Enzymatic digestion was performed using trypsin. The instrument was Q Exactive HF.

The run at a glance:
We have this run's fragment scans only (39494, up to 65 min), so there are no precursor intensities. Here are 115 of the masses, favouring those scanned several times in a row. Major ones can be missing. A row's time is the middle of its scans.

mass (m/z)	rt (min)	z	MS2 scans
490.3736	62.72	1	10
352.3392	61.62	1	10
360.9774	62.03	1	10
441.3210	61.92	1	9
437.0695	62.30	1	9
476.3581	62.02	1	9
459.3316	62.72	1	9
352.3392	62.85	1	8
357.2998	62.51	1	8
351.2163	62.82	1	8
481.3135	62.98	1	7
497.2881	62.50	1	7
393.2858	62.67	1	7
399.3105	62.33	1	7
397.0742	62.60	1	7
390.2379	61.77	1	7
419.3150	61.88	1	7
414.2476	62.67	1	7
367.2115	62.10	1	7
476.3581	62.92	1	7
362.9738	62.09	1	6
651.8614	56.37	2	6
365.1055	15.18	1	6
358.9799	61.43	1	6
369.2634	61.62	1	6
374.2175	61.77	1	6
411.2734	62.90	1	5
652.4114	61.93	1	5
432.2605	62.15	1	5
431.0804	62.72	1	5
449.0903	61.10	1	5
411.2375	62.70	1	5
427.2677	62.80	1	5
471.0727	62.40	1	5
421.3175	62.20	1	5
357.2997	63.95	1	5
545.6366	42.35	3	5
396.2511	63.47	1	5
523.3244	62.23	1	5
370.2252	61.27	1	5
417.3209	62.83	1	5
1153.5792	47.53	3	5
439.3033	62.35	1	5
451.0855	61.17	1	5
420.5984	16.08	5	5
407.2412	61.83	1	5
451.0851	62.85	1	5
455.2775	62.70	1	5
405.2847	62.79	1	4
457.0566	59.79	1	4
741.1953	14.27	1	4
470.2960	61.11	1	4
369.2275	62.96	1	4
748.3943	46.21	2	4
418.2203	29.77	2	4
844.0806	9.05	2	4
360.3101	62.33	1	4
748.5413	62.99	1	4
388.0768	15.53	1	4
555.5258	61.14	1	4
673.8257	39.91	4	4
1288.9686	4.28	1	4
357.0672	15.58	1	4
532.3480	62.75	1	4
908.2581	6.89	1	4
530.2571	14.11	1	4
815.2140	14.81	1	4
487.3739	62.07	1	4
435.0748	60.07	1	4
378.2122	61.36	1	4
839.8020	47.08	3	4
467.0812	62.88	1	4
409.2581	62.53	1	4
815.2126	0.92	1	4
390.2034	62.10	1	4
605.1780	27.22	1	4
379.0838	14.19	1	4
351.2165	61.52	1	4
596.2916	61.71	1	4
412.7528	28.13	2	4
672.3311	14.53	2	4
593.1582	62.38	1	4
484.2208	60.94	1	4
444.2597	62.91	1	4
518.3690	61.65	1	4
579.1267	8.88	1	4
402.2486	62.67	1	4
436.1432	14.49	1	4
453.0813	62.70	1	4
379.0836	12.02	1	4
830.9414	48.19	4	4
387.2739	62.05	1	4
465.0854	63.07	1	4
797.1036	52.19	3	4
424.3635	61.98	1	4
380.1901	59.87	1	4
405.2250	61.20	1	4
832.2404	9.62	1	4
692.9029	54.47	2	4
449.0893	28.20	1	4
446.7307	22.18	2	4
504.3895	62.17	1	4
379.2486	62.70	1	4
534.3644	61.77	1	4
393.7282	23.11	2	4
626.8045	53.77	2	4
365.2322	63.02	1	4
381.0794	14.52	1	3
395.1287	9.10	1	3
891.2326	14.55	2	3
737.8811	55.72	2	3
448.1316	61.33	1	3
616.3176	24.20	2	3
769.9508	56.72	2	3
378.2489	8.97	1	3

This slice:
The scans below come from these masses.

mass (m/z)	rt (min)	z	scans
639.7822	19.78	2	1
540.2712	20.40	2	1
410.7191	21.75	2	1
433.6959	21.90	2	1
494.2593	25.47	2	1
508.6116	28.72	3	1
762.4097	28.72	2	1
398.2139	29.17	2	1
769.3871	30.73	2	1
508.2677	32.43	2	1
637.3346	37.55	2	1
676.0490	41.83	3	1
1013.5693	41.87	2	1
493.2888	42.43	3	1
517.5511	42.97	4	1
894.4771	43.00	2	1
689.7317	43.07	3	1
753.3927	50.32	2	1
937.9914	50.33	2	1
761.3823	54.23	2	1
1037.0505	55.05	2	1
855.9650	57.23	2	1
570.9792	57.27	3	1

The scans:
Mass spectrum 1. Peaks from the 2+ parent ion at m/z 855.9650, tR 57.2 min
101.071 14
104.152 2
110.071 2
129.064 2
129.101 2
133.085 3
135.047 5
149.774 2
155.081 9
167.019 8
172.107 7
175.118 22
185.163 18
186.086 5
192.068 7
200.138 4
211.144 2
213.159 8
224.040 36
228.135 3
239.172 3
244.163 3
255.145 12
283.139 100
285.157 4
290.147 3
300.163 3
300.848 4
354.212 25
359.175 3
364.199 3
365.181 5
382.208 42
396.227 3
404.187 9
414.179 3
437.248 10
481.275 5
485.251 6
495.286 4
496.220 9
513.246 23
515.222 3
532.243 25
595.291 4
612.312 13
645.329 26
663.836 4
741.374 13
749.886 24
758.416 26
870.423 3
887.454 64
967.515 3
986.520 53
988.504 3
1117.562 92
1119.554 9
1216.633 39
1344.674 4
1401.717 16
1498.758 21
Proposed peptides:
1) VLPGQVMVELIQNDR [99%]
Peak identities:
mz,ion
101.071,imm(Q)
155.081,int(PG)
175.118,y1
185.163,a2
186.086,int(GQ)
200.138,int(QV-28)
211.144,int(LP)
213.159,b2
228.135,int(QV)
283.139,int(PGQ)
285.157,int(GQV)
290.147,y2
359.175,int(QVM)
382.208,int(PGQV)
404.187,y3
485.251,y8-17^2
495.286,b5
513.246,int(PGQVM)
515.222,y4-17
532.243,y4
612.312,int(PGQVMV)
645.329,y5
663.836,y11-18^2
741.374,y13-17^2
749.886,y13^2
758.416,y6
870.423,y7-17
887.454,y7
986.520,y8
1117.562,y9
1216.633,y10
1344.674,y11
1401.717,y12
1498.758,y13

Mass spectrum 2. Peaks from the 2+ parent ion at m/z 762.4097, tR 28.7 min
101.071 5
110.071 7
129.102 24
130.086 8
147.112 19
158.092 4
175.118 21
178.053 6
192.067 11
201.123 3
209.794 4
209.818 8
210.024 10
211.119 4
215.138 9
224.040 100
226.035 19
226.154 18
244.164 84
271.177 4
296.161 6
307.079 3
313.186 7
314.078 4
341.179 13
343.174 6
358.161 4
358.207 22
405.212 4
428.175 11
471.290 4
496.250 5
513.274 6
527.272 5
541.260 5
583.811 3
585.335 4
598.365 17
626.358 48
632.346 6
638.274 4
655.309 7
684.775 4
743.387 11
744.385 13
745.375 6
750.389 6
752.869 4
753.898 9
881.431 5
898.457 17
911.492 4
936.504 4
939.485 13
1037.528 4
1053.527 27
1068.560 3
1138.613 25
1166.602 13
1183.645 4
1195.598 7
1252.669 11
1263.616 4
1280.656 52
Proposed peptides:
1) ARDLGIPSENINPK [99%]
Peak identities:
mz,ion
129.102,y1-18
130.086,y1-17
147.112,y1
211.119,b2-17
226.154,y2-18
244.164,y2
341.179,y3-17
343.174,b3
358.207,y3
428.175,int(PSEN)
471.290,y4
496.250,b5-17
513.274,b5
527.272,b10^2
541.260,int(PSENI)
583.811,b11^2
585.335,y5
598.365,a6
626.358,b6
753.898,p-17^2
881.431,y8-17
898.457,y8
911.492,a9
939.485,b9
1053.527,b10
1068.560,y10
1138.613,a11
1166.602,b11
1263.616,b12-17
1280.656,b12

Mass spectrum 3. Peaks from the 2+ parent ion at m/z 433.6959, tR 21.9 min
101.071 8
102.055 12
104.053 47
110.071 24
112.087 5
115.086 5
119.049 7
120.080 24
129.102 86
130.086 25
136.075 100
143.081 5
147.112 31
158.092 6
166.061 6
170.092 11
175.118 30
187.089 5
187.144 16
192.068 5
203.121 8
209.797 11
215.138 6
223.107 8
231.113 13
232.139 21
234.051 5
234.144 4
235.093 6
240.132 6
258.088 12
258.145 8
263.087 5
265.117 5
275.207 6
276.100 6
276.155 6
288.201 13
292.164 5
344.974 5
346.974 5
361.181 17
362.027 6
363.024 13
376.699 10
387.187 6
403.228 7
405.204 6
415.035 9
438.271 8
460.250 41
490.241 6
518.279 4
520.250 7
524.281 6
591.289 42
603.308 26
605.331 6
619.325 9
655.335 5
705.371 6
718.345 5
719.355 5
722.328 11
Proposed peptides:
1) GSMMVEGR [98%]
Peak identities:
mz,ion
102.055,imm(E)
104.053,imm(M)
112.087,imm(R-17)
158.092,y1-17
175.118,y1
232.139,y2
258.088,b3-18
276.100,b3
361.181,y3
460.250,y4
591.289,y5
722.328,y6

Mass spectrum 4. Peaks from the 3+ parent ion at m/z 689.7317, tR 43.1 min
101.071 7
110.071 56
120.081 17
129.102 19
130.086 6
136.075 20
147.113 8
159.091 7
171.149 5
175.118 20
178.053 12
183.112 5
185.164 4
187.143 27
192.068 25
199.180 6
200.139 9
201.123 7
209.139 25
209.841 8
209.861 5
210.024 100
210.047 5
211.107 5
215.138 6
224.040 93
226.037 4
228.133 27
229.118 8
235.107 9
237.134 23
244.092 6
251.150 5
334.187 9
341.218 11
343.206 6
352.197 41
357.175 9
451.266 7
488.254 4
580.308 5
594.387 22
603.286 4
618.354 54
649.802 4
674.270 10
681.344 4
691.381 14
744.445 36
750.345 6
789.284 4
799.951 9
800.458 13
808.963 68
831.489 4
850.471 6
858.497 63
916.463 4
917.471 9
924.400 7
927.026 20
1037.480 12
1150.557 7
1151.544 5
Proposed peptides:
1) TIHVEGQDILLHLVRPAR [90%]
Peak identities:
mz,ion
101.071,imm(Q)
110.071,imm(H)
175.118,y1
187.143,a2
215.138,b2
334.187,b3-18
343.206,y3
352.197,b3
357.175,int(QDI)
451.266,b4
580.308,b5
594.387,y10^2
618.354,y16^3
744.445,y13^2
799.951,y14-18^2
800.458,y14-18^2 13C
808.963,y14^2
831.489,y7-17
858.497,y15^2
927.026,y16^2

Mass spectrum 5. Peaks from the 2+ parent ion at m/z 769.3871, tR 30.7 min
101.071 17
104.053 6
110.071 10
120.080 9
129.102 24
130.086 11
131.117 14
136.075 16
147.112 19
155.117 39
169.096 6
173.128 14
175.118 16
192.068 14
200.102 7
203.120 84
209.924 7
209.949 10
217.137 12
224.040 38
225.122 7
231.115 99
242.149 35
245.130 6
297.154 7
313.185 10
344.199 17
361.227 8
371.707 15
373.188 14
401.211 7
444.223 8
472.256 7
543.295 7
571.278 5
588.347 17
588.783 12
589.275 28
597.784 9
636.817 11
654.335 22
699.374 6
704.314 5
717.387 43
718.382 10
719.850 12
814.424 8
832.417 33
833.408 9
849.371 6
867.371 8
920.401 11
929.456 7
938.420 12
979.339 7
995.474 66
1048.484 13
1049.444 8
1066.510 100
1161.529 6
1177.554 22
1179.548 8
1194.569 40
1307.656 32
Proposed peptides:
1) VMLQAYDEGRLDK [99%]
Peak identities:
mz,ion
101.071,imm(Q)
104.053,imm(M)
129.102,y1-18
130.086,y1-17
136.075,imm(Y)
147.112,y1
200.102,int(QA)
203.120,a2
217.137,int(ML-28)
231.115,b2
242.149,int(LQ)
245.130,int(ML)
313.185,int(LQA)
344.199,b3
373.188,int(MLQ)
444.223,int(MLQA)
472.256,b4
543.295,b5
588.347,y5
588.783,y10-18^2
589.275,y10-17^2
597.784,y10^2
654.335,y11^2
699.374,y6-18
717.387,y6
719.850,y12^2
832.417,y7
995.474,y8
1066.510,y9
1177.554,y10-17
1194.569,y10
1307.656,y11

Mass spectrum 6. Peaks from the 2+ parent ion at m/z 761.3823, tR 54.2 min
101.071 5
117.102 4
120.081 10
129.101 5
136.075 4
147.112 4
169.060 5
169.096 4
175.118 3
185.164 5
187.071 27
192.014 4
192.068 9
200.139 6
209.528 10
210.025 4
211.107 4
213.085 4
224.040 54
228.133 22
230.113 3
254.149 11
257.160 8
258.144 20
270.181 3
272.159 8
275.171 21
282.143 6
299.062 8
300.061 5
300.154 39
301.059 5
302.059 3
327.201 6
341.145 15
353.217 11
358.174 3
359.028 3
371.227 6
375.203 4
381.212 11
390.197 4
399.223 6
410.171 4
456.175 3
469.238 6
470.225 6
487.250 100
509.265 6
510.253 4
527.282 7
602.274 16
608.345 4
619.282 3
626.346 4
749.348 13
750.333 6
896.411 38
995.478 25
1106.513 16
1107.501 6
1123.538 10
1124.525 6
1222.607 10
Proposed peptides:
1) EGIVQVFFDPDQK [99%]
Peak identities:
mz,ion
101.071,imm(Q)
120.081,imm(F)
129.101,y1-18
147.112,y1
169.060,b2-18
187.071,b2
200.139,int(VQ-28)
213.085,int(DP)
228.133,int(VQ)
257.160,y2-18
258.144,y2-17
270.181,int(GIV)
272.159,a3
275.171,y2
282.143,b3-18
300.154,b3
327.201,int(VQV)
341.145,int(PDQ)
371.227,a4
375.203,int(QVF)
381.212,b4-18
390.197,y3
399.223,b4
410.171,int(FFD)
469.238,y4-18
470.225,y4-17
487.250,y4
509.265,b5-18
510.253,b5-17
527.282,b5
602.274,y5
626.346,b6
749.348,y6
896.411,y7
995.478,y8
1106.513,y9-17
1123.538,y9
1222.607,y10

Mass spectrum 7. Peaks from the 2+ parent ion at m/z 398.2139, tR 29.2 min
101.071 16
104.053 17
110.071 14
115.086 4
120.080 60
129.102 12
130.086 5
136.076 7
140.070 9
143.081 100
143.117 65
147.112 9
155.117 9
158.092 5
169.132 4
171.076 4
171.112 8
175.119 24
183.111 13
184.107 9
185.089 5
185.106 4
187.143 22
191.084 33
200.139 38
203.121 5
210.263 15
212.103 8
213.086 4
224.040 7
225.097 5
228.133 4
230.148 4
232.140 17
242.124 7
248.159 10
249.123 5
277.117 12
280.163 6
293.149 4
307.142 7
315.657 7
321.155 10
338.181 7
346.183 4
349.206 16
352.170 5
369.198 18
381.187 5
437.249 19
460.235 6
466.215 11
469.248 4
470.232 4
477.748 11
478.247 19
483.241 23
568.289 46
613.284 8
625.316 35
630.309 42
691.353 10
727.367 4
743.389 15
Proposed peptides:
1) GLFETTK [90%]
Peak identities:
mz,ion
120.080,imm(F)
129.102,y1-18
130.086,y1-17
143.117,a2
147.112,y1
171.112,b2
230.148,y2-18
248.159,y2
349.206,y3
460.235,y4-18
478.247,y4
625.316,y5
Probably co-isolated: SMQTLFNHGR/3 at m/z 397.53, with y1 175.119, y2 232.140, y3 369.198, y4 483.241, y5 630.309, y6 743.389

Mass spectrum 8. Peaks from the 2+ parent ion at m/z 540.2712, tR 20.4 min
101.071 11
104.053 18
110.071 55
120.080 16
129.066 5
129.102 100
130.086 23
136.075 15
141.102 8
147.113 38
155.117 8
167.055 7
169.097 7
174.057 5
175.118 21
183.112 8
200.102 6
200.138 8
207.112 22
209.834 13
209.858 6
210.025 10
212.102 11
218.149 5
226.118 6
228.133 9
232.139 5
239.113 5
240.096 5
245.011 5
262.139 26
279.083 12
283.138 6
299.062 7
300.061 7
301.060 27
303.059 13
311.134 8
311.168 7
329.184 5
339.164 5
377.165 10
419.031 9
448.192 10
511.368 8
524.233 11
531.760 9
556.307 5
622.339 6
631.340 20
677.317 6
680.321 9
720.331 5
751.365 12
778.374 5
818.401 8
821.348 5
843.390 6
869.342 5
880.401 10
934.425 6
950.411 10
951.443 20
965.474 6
Proposed peptides:
1) KAEAGVFDDK [99%]
Peak identities:
mz,ion
120.080,imm(F)
129.102,y1-18
130.086,y1-17
147.113,y1
183.112,b2-17
200.138,b2
228.133,int(AGV)
262.139,y2
311.168,b3-18
329.184,b3
377.165,y3
524.233,y4
531.760,p-17^2
556.307,b6
680.321,y6
751.365,y7
818.401,b8
880.401,y8
951.443,y9

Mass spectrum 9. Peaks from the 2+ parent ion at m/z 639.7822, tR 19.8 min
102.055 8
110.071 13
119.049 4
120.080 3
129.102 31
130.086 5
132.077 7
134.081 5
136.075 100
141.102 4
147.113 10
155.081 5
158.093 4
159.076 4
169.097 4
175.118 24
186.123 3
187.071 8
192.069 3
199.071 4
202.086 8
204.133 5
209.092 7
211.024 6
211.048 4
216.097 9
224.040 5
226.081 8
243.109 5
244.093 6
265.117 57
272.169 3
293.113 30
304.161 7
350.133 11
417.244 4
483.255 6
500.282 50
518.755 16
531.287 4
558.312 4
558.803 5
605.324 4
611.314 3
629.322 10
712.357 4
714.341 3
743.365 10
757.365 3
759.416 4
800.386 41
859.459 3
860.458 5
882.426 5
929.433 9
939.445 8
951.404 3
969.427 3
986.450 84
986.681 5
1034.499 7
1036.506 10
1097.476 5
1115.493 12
Proposed peptides:
1) YEGEGNEPVER [99%]
Peak identities:
mz,ion
102.055,imm(E)
136.075,imm(Y)
158.093,y1-17
159.076,int(EG-28)
175.118,y1
187.071,int(EG)
216.097,int(NE-28)
226.081,int(NE-18)
244.093,int(NE)
265.117,a2
293.113,b2
304.161,y2
350.133,b3
483.255,y4-17
500.282,y4
611.314,y5-18
629.322,y5
743.365,y6
800.386,y7
929.433,y8
969.427,y9-17
986.450,y9
1097.476,y10-18
1115.493,y10

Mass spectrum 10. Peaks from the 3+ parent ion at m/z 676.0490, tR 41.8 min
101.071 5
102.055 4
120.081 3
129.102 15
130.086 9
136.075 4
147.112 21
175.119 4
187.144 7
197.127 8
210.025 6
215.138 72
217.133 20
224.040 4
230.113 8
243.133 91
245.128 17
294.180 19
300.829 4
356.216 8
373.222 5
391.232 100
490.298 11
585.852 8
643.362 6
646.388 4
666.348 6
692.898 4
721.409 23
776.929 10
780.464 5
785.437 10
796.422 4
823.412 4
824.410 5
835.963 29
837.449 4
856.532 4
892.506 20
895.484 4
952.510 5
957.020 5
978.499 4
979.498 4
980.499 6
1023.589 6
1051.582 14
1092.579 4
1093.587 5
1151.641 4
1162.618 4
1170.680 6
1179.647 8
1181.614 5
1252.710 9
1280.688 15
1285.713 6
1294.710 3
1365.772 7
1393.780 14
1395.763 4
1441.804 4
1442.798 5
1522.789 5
Proposed peptides:
1) IEITQGVDSARPIGVVPFK [99%]
Peak identities:
mz,ion
101.071,imm(Q)
102.055,imm(E)
120.081,imm(F)
129.102,y1-18
130.086,y1-17
147.112,y1
197.127,int(VP)
215.138,a2
217.133,int(PF-28)
230.113,int(TQ)
243.133,b2
245.128,int(PF)
294.180,y2
356.216,b3
373.222,y3-18
391.232,y3
490.298,y4
585.852,y11^2
643.362,y12^2
646.388,y6
692.898,y13^2
721.409,y14^2
776.929,y15-17^2
785.437,y15^2
835.963,y16^2
856.532,y8
892.506,y17^2
957.020,y18^2
1170.680,y11
1285.713,y12
1441.804,y14
1442.798,y14 13C

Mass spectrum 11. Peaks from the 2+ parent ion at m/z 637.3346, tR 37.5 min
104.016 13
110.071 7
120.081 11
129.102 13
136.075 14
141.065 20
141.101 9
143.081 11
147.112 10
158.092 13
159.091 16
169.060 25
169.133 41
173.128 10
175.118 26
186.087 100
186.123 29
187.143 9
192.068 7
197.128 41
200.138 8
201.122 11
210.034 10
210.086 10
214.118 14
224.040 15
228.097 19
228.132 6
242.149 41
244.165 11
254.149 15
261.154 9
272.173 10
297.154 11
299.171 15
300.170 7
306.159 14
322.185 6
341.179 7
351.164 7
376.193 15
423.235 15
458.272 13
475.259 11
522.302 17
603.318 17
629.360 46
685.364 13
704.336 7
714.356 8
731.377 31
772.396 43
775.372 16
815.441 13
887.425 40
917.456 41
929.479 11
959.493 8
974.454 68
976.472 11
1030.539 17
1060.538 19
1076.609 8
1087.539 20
Proposed peptides:
1) NVTALAMDSVPR [90%]
Peak identities:
mz,ion
158.092,y1-17
175.118,y1
186.123,a2
214.118,b2
272.173,y2
297.154,b3-18
458.272,y4
704.336,y6
775.372,y7
959.493,y9
1060.538,y10
Probably co-isolated: ANISDSYVTFR/2 at m/z 636.82, with b2 186.087, b3 299.171, y2 322.185, y3 423.235, y4 522.302, y5 685.364, y6 772.396, y7 887.425, y8 974.454, y9 1087.539

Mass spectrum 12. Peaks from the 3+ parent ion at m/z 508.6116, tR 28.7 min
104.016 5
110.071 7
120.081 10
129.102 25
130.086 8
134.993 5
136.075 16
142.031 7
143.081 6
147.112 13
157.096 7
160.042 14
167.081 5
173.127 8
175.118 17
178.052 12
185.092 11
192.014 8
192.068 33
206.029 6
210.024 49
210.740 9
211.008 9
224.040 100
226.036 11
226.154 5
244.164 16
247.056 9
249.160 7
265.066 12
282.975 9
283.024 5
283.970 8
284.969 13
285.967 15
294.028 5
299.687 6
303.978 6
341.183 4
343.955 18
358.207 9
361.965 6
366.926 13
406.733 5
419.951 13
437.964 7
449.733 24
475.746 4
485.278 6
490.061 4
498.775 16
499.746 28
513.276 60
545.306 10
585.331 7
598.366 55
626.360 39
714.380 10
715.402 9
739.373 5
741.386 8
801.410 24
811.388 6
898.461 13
The same neutral mass as scan 2, at another charge and at about the same time. Shared peaks include scan 2's b5, b6, y1, y2, y3, y5 and y8.
Proposed peptides:
1) ARDLGIPSENINPK [99%]
Peak identities:
mz,ion
129.102,y1-18
130.086,y1-17
147.112,y1
226.154,y2-18
244.164,y2
341.183,y3-17
358.207,y3
449.733,y8^2
485.278,a5
513.276,b5
585.331,y5
598.366,a6
626.360,b6
714.380,y6
801.410,y7
898.461,y8

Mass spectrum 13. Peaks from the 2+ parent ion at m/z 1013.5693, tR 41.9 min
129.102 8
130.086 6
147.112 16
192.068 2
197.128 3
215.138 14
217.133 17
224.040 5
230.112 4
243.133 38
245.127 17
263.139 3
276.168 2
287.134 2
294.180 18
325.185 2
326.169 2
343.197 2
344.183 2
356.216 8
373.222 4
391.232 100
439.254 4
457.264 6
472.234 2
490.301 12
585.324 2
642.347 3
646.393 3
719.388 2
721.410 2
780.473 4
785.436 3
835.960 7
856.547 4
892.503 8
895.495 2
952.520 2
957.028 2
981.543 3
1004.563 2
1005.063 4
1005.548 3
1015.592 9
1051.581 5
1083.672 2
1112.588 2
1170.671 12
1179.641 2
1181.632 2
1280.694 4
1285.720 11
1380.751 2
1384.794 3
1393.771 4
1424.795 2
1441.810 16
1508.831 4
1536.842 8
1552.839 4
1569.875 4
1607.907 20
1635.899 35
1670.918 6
Same neutral mass as scan 10, in a different charge state and at about the same time. Shared peaks include that scan's y6, y12, y14, y14^2, y15^2, y16^2, y17^2 and y18^2.
Proposed peptides:
1) IEITQGVDSARPIGVVPFK [99%]
Peak identities:
mz,ion
129.102,y1-18
130.086,y1-17
147.112,y1
197.128,int(VP)
215.138,a2
217.133,int(PF-28)
230.112,int(TQ)
243.133,b2
245.127,int(PF)
276.168,y2-18
287.134,int(TQG)
294.180,y2
325.185,int(ITQ-18)
326.169,int(EIT-18)
343.197,int(ITQ)
344.183,int(EIT)
356.216,b3
373.222,y3-18
391.232,y3
439.254,b4-18
457.264,b4
490.301,y4
585.324,b5
642.347,b6
646.393,y6
719.388,b14^2
721.410,y14^2
785.436,y15^2
835.960,y16^2
892.503,y17^2
957.028,y18^2
1004.563,p-18^2
1005.063,p-17^2
1083.672,y10
1285.720,y12
1380.751,b13
1384.794,y13
1424.795,y14-17
1441.810,y14
1508.831,a15
1536.842,b15
1552.839,y15-17
1569.875,y15
1607.907,a16
1635.899,b16
1670.918,y16

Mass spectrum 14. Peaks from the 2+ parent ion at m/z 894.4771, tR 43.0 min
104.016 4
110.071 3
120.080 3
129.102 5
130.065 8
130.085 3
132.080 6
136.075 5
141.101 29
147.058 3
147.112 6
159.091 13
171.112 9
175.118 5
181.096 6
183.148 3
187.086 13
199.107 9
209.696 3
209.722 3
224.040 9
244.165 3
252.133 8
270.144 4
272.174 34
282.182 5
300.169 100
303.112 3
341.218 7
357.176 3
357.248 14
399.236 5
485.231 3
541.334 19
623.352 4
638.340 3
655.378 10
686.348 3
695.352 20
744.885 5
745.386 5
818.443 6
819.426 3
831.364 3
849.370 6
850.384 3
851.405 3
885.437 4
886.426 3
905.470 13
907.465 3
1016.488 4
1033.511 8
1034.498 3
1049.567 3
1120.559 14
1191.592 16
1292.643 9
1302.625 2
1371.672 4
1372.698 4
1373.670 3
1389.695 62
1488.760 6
Proposed peptides:
1) LWVPTASQSYNPSPLK [90%]
Peak identities:
mz,ion
129.102,y1-18
130.085,y1-17
136.075,imm(Y)
147.112,y1
159.091,imm(W)
171.112,int(PT-28)
181.096,int(PT-18)
199.107,int(PT)
252.133,int(PTA-18)
270.144,int(PTA)
272.174,a2
300.169,b2
357.176,int(PTAS)
357.248,y3
399.236,b3
485.231,int(PTASQ)
541.334,y5
655.378,y6
686.348,y13-18^2
695.352,y13^2
744.885,y14^2
745.386,y14^2 13C
818.443,y7
905.470,y8
1120.559,y10
1191.592,y11
1292.643,y12
1371.672,y13-18
1389.695,y13
1488.760,y14

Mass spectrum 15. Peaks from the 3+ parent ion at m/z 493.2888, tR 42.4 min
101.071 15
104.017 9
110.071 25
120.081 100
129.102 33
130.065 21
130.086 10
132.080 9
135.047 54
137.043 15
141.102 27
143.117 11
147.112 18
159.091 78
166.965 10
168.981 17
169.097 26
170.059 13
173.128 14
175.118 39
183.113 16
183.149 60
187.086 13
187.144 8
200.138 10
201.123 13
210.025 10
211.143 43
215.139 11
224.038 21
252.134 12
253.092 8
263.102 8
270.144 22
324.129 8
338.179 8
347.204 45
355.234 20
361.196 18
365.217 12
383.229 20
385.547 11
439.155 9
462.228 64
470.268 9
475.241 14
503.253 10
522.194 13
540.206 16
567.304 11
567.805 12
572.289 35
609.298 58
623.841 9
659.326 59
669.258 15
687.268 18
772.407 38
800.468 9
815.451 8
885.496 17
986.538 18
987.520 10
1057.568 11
Proposed peptides:
1) LPLPATLISPHYR [99%]
Peak identities:
mz,ion
110.071,imm(H)
175.118,y1
183.149,a2
211.143,b2
252.134,int(PAT-18)
270.144,int(PAT)
338.179,y2
383.229,int(LPAT)
385.547,y10^3
475.241,y3
572.289,y4
659.326,y5
772.407,y6
885.496,y7
986.538,y8
1057.568,y9

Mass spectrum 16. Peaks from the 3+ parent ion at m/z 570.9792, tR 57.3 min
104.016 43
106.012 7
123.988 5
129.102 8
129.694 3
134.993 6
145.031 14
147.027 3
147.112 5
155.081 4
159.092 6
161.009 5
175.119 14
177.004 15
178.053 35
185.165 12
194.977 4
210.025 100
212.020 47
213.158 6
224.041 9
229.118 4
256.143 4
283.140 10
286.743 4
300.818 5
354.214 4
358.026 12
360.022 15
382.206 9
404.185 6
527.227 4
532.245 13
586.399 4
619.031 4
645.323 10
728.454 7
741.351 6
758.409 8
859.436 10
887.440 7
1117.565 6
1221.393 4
The same neutral mass as scan 1, at another charge and at about the same time. Recurring here: scan 1's b2, y1, y3, y4, y5, y6, y7 and y9.
Proposed peptides:
1) VLPGQVMVELIQNDR [90%]
Peak identities:
mz,ion
175.119,y1
185.165,a2
213.158,b2
404.185,y3
532.245,y4
645.323,y5
758.409,y6
887.440,y7
1117.565,y9

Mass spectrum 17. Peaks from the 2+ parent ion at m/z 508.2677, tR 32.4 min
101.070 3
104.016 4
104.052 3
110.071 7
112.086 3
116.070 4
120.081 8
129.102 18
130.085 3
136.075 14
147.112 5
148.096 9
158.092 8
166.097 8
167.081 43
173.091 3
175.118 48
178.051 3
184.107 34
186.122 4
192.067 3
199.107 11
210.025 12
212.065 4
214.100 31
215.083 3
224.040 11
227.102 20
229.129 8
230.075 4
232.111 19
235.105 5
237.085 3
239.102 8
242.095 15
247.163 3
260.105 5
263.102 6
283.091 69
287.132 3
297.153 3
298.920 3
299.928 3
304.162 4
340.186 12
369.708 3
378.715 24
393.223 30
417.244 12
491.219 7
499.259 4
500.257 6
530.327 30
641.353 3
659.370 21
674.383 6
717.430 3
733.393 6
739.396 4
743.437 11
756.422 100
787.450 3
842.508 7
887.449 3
Proposed peptides:
1) QMPEIIER [99%]
Peak identities:
mz,ion
101.070,a1
104.052,imm(M)
112.086,imm(R-17)
158.092,y1-17
175.118,y1
232.111,a2
242.095,b2-18
260.105,b2
287.132,y2-17
304.162,y2
340.186,int(PEI)
369.708,y6-18^2
378.715,y6^2
417.244,y3
499.259,p-18^2
530.327,y4
641.353,y5-18
659.370,y5
739.396,y6-17
756.422,y6

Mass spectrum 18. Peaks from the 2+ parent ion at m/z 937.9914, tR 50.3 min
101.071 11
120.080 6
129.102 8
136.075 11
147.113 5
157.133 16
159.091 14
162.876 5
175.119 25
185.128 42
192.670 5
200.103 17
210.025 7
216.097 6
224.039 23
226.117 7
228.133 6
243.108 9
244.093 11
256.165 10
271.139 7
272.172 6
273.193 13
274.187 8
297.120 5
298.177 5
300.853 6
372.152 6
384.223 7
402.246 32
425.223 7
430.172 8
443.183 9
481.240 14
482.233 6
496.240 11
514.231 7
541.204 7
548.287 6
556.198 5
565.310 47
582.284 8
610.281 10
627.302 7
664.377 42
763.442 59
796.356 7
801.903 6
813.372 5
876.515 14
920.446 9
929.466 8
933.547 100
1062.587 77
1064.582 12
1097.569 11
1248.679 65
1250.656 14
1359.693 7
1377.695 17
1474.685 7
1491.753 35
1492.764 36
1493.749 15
Proposed peptides:
1) LAAQNEWEGLVVYGAVR [50%]
2) LAAQNEWEGIVVYGAVR [50%]
The sequence fits with Ile and with Leu.
Peak identities, assuming the first:
mz,ion
101.071,imm(Q)
136.075,imm(Y)
157.133,a2
159.091,imm(W)
175.119,y1
185.128,b2
200.103,int(AQ)
216.097,int(NE-28)
228.133,int(GAV)
243.108,int(QN)
244.093,int(NE)
256.165,b3
271.139,int(AAQ)
274.187,y2
372.152,int(QNE)
384.223,b4
402.246,y4
430.172,int(NEW)
481.240,b5-17
548.287,y5-17
565.310,y5
610.281,b6-17
627.302,b6
664.377,y6
763.442,y7
796.356,b7-17
801.903,y14-17^2
876.515,y8
929.466,p-17^2
933.547,y9
1062.587,y10
1248.679,y11
1359.693,y12-18
1377.695,y12
1491.753,y13
1492.764,y13 13C

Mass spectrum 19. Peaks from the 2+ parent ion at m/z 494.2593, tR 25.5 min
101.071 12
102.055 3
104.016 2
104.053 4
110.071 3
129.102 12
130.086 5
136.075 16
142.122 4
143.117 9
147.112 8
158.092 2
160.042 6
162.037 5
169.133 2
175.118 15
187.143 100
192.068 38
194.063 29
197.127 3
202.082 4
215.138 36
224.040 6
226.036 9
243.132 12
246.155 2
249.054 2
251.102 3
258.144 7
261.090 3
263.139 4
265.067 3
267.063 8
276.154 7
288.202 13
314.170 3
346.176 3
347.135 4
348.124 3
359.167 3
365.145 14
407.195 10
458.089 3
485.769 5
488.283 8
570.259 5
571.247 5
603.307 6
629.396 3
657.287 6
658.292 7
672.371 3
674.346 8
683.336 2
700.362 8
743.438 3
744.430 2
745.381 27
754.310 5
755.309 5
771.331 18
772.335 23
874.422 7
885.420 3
Proposed peptides:
1) LEAADEIAR [99%]
Peak identities:
mz,ion
102.055,imm(E)
158.092,y1-17
175.118,y1
215.138,a2
243.132,b2
246.155,y2
314.170,b3
488.283,y4
603.307,y5
674.346,y6
745.381,y7
874.422,y8

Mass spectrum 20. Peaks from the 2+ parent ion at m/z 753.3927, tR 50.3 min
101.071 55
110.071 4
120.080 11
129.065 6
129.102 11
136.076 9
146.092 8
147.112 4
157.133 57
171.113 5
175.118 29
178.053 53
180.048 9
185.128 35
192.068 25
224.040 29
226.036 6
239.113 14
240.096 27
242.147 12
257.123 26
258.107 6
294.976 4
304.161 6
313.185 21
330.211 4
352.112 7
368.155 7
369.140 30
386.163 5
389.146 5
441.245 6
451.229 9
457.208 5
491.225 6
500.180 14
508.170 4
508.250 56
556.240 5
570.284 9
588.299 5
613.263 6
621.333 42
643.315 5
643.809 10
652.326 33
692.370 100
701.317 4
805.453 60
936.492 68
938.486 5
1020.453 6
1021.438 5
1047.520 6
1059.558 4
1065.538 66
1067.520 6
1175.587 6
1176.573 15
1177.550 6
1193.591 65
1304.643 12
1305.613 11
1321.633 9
Proposed peptides:
1) ALQQEMIALGFER [99%]
Peak identities:
mz,ion
101.071,imm(Q)
120.080,imm(F)
157.133,a2
171.113,int(LG)
175.118,y1
185.128,b2
240.096,int(QE-18)
242.147,int(LQ)
257.123,int(QQ)
258.107,int(QE)
304.161,y2
313.185,b3
368.155,int(QQE-18)
386.163,int(QQE)
389.146,int(QEM)
441.245,b4
451.229,y3
491.225,y4-17
508.250,y4
570.284,b5
588.299,y10-18^2
621.333,y5
652.326,y11-18^2
692.370,y6
805.453,y7
936.492,y8
1047.520,y9-18
1065.538,y9
1175.587,y10-18
1176.573,y10-17
1193.591,y10

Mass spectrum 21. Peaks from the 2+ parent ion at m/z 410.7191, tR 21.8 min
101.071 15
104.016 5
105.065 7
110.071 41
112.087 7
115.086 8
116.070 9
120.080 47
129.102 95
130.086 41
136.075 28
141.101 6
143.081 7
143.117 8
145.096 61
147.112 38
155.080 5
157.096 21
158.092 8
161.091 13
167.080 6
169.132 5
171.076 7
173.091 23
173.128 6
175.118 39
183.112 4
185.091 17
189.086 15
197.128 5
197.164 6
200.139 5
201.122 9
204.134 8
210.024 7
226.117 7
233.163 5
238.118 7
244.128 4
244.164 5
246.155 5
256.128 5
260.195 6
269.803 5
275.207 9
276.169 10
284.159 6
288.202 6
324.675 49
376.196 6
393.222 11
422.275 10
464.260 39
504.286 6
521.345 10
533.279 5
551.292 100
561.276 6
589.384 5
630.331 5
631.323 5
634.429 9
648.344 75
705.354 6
Proposed peptides:
1) TAPSAFAR [99%]
Peak identities:
mz,ion
112.087,imm(R-17)
120.080,imm(F)
145.096,a2
155.080,b2-18
157.096,int(PS-28)
158.092,y1-17
167.080,int(PS-18)
173.091,b2
175.118,y1
185.091,int(PS)
238.118,int(APS-18)
246.155,y2
256.128,int(APS)
324.675,y6^2
376.196,y3-17
393.222,y3
464.260,y4
533.279,y5-18
551.292,y5
630.331,y6-18
631.323,y6-17
648.344,y6

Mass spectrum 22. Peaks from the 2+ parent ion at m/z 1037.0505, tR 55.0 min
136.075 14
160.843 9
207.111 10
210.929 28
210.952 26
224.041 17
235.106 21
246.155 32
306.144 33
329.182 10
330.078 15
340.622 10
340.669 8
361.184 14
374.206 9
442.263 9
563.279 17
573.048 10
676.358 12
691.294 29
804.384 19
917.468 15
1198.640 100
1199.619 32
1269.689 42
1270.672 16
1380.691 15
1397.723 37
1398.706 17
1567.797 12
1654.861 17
Proposed peptides:
1) AYALSGIQAPLALIGTGDDAR [99%]
Peak identities:
mz,ion
136.075,imm(Y)
207.111,a2
235.106,b2
246.155,y2
306.144,b3
329.182,int(ALSG)
361.184,y3
563.279,b6
676.358,b7
691.294,y7
804.384,y8
917.468,y9
1198.640,y12
1269.689,y13
1380.691,y14-17
1397.723,y14
1654.861,y17

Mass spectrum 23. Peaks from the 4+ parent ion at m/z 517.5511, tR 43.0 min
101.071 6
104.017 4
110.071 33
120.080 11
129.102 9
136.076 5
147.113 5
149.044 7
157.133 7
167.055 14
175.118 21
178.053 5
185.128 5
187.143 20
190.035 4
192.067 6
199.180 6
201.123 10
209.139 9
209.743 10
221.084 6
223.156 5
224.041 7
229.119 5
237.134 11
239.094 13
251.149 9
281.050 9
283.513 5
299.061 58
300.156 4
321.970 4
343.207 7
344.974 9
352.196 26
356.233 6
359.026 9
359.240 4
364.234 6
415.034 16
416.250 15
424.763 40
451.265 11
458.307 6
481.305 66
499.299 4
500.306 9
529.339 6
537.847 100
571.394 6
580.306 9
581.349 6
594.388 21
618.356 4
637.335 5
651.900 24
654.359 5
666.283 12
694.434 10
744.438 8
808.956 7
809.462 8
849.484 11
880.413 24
Same neutral mass as scan 4, at another charge and at about the same time. The peaks in common include that scan's b4, b5, y1, y3, y10^2, y13^2, y14^2 and y16^3.
Proposed peptides:
1) TIHVEGQDILLHLVRPAR [99%]
Peak identities:
mz,ion
101.071,imm(Q)
110.071,imm(H)
175.118,y1
187.143,a2
201.123,int(VE-28)
209.139,int(HV-28)
223.156,int(IH-28)
229.119,int(VE)
237.134,int(HV)
251.149,int(IH)
283.513,y7^3
343.207,y3
352.196,b3
356.233,y6^2
364.234,int(LLH)
416.250,y7-17^2
424.763,y7^2
451.265,b4
481.305,y8^2
529.339,y9-17^2
537.847,y9^2
580.306,b5
581.349,y5-17
594.388,y10^2
618.356,y16^3
651.900,y11^2
694.434,y6-17
744.438,y13^2
808.956,y14^2
809.462,y14^2 13C
849.484,y15-18^2
880.413,b8

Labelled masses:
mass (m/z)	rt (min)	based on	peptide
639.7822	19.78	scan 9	YEGEGNEPVER
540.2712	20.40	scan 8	KAEAGVFDDK
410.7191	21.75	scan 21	TAPSAFAR
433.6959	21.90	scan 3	GSMMVEGR
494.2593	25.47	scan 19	LEAADEIAR
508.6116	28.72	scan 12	ARDLGIPSENINPK
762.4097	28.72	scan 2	ARDLGIPSENINPK
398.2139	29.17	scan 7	GLFETTK
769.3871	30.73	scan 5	VMLQAYDEGRLDK
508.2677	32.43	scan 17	QMPEIIER
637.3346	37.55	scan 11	NVTALAMDSVPR
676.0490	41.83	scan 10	IEITQGVDSARPIGVVPFK
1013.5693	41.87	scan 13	IEITQGVDSARPIGVVPFK
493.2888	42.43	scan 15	LPLPATLISPHYR
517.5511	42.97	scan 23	TIHVEGQDILLHLVRPAR
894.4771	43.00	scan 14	LWVPTASQSYNPSPLK
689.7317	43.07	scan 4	TIHVEGQDILLHLVRPAR
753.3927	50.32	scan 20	ALQQEMIALGFER
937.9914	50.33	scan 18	LAAQNEWEGLVVYGAVR (I or L uncertain)
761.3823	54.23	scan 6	EGIVQVFFDPDQK
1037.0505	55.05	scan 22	AYALSGIQAPLALIGTGDDAR
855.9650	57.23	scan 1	VLPGQVMVELIQNDR
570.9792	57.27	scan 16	VLPGQVMVELIQNDR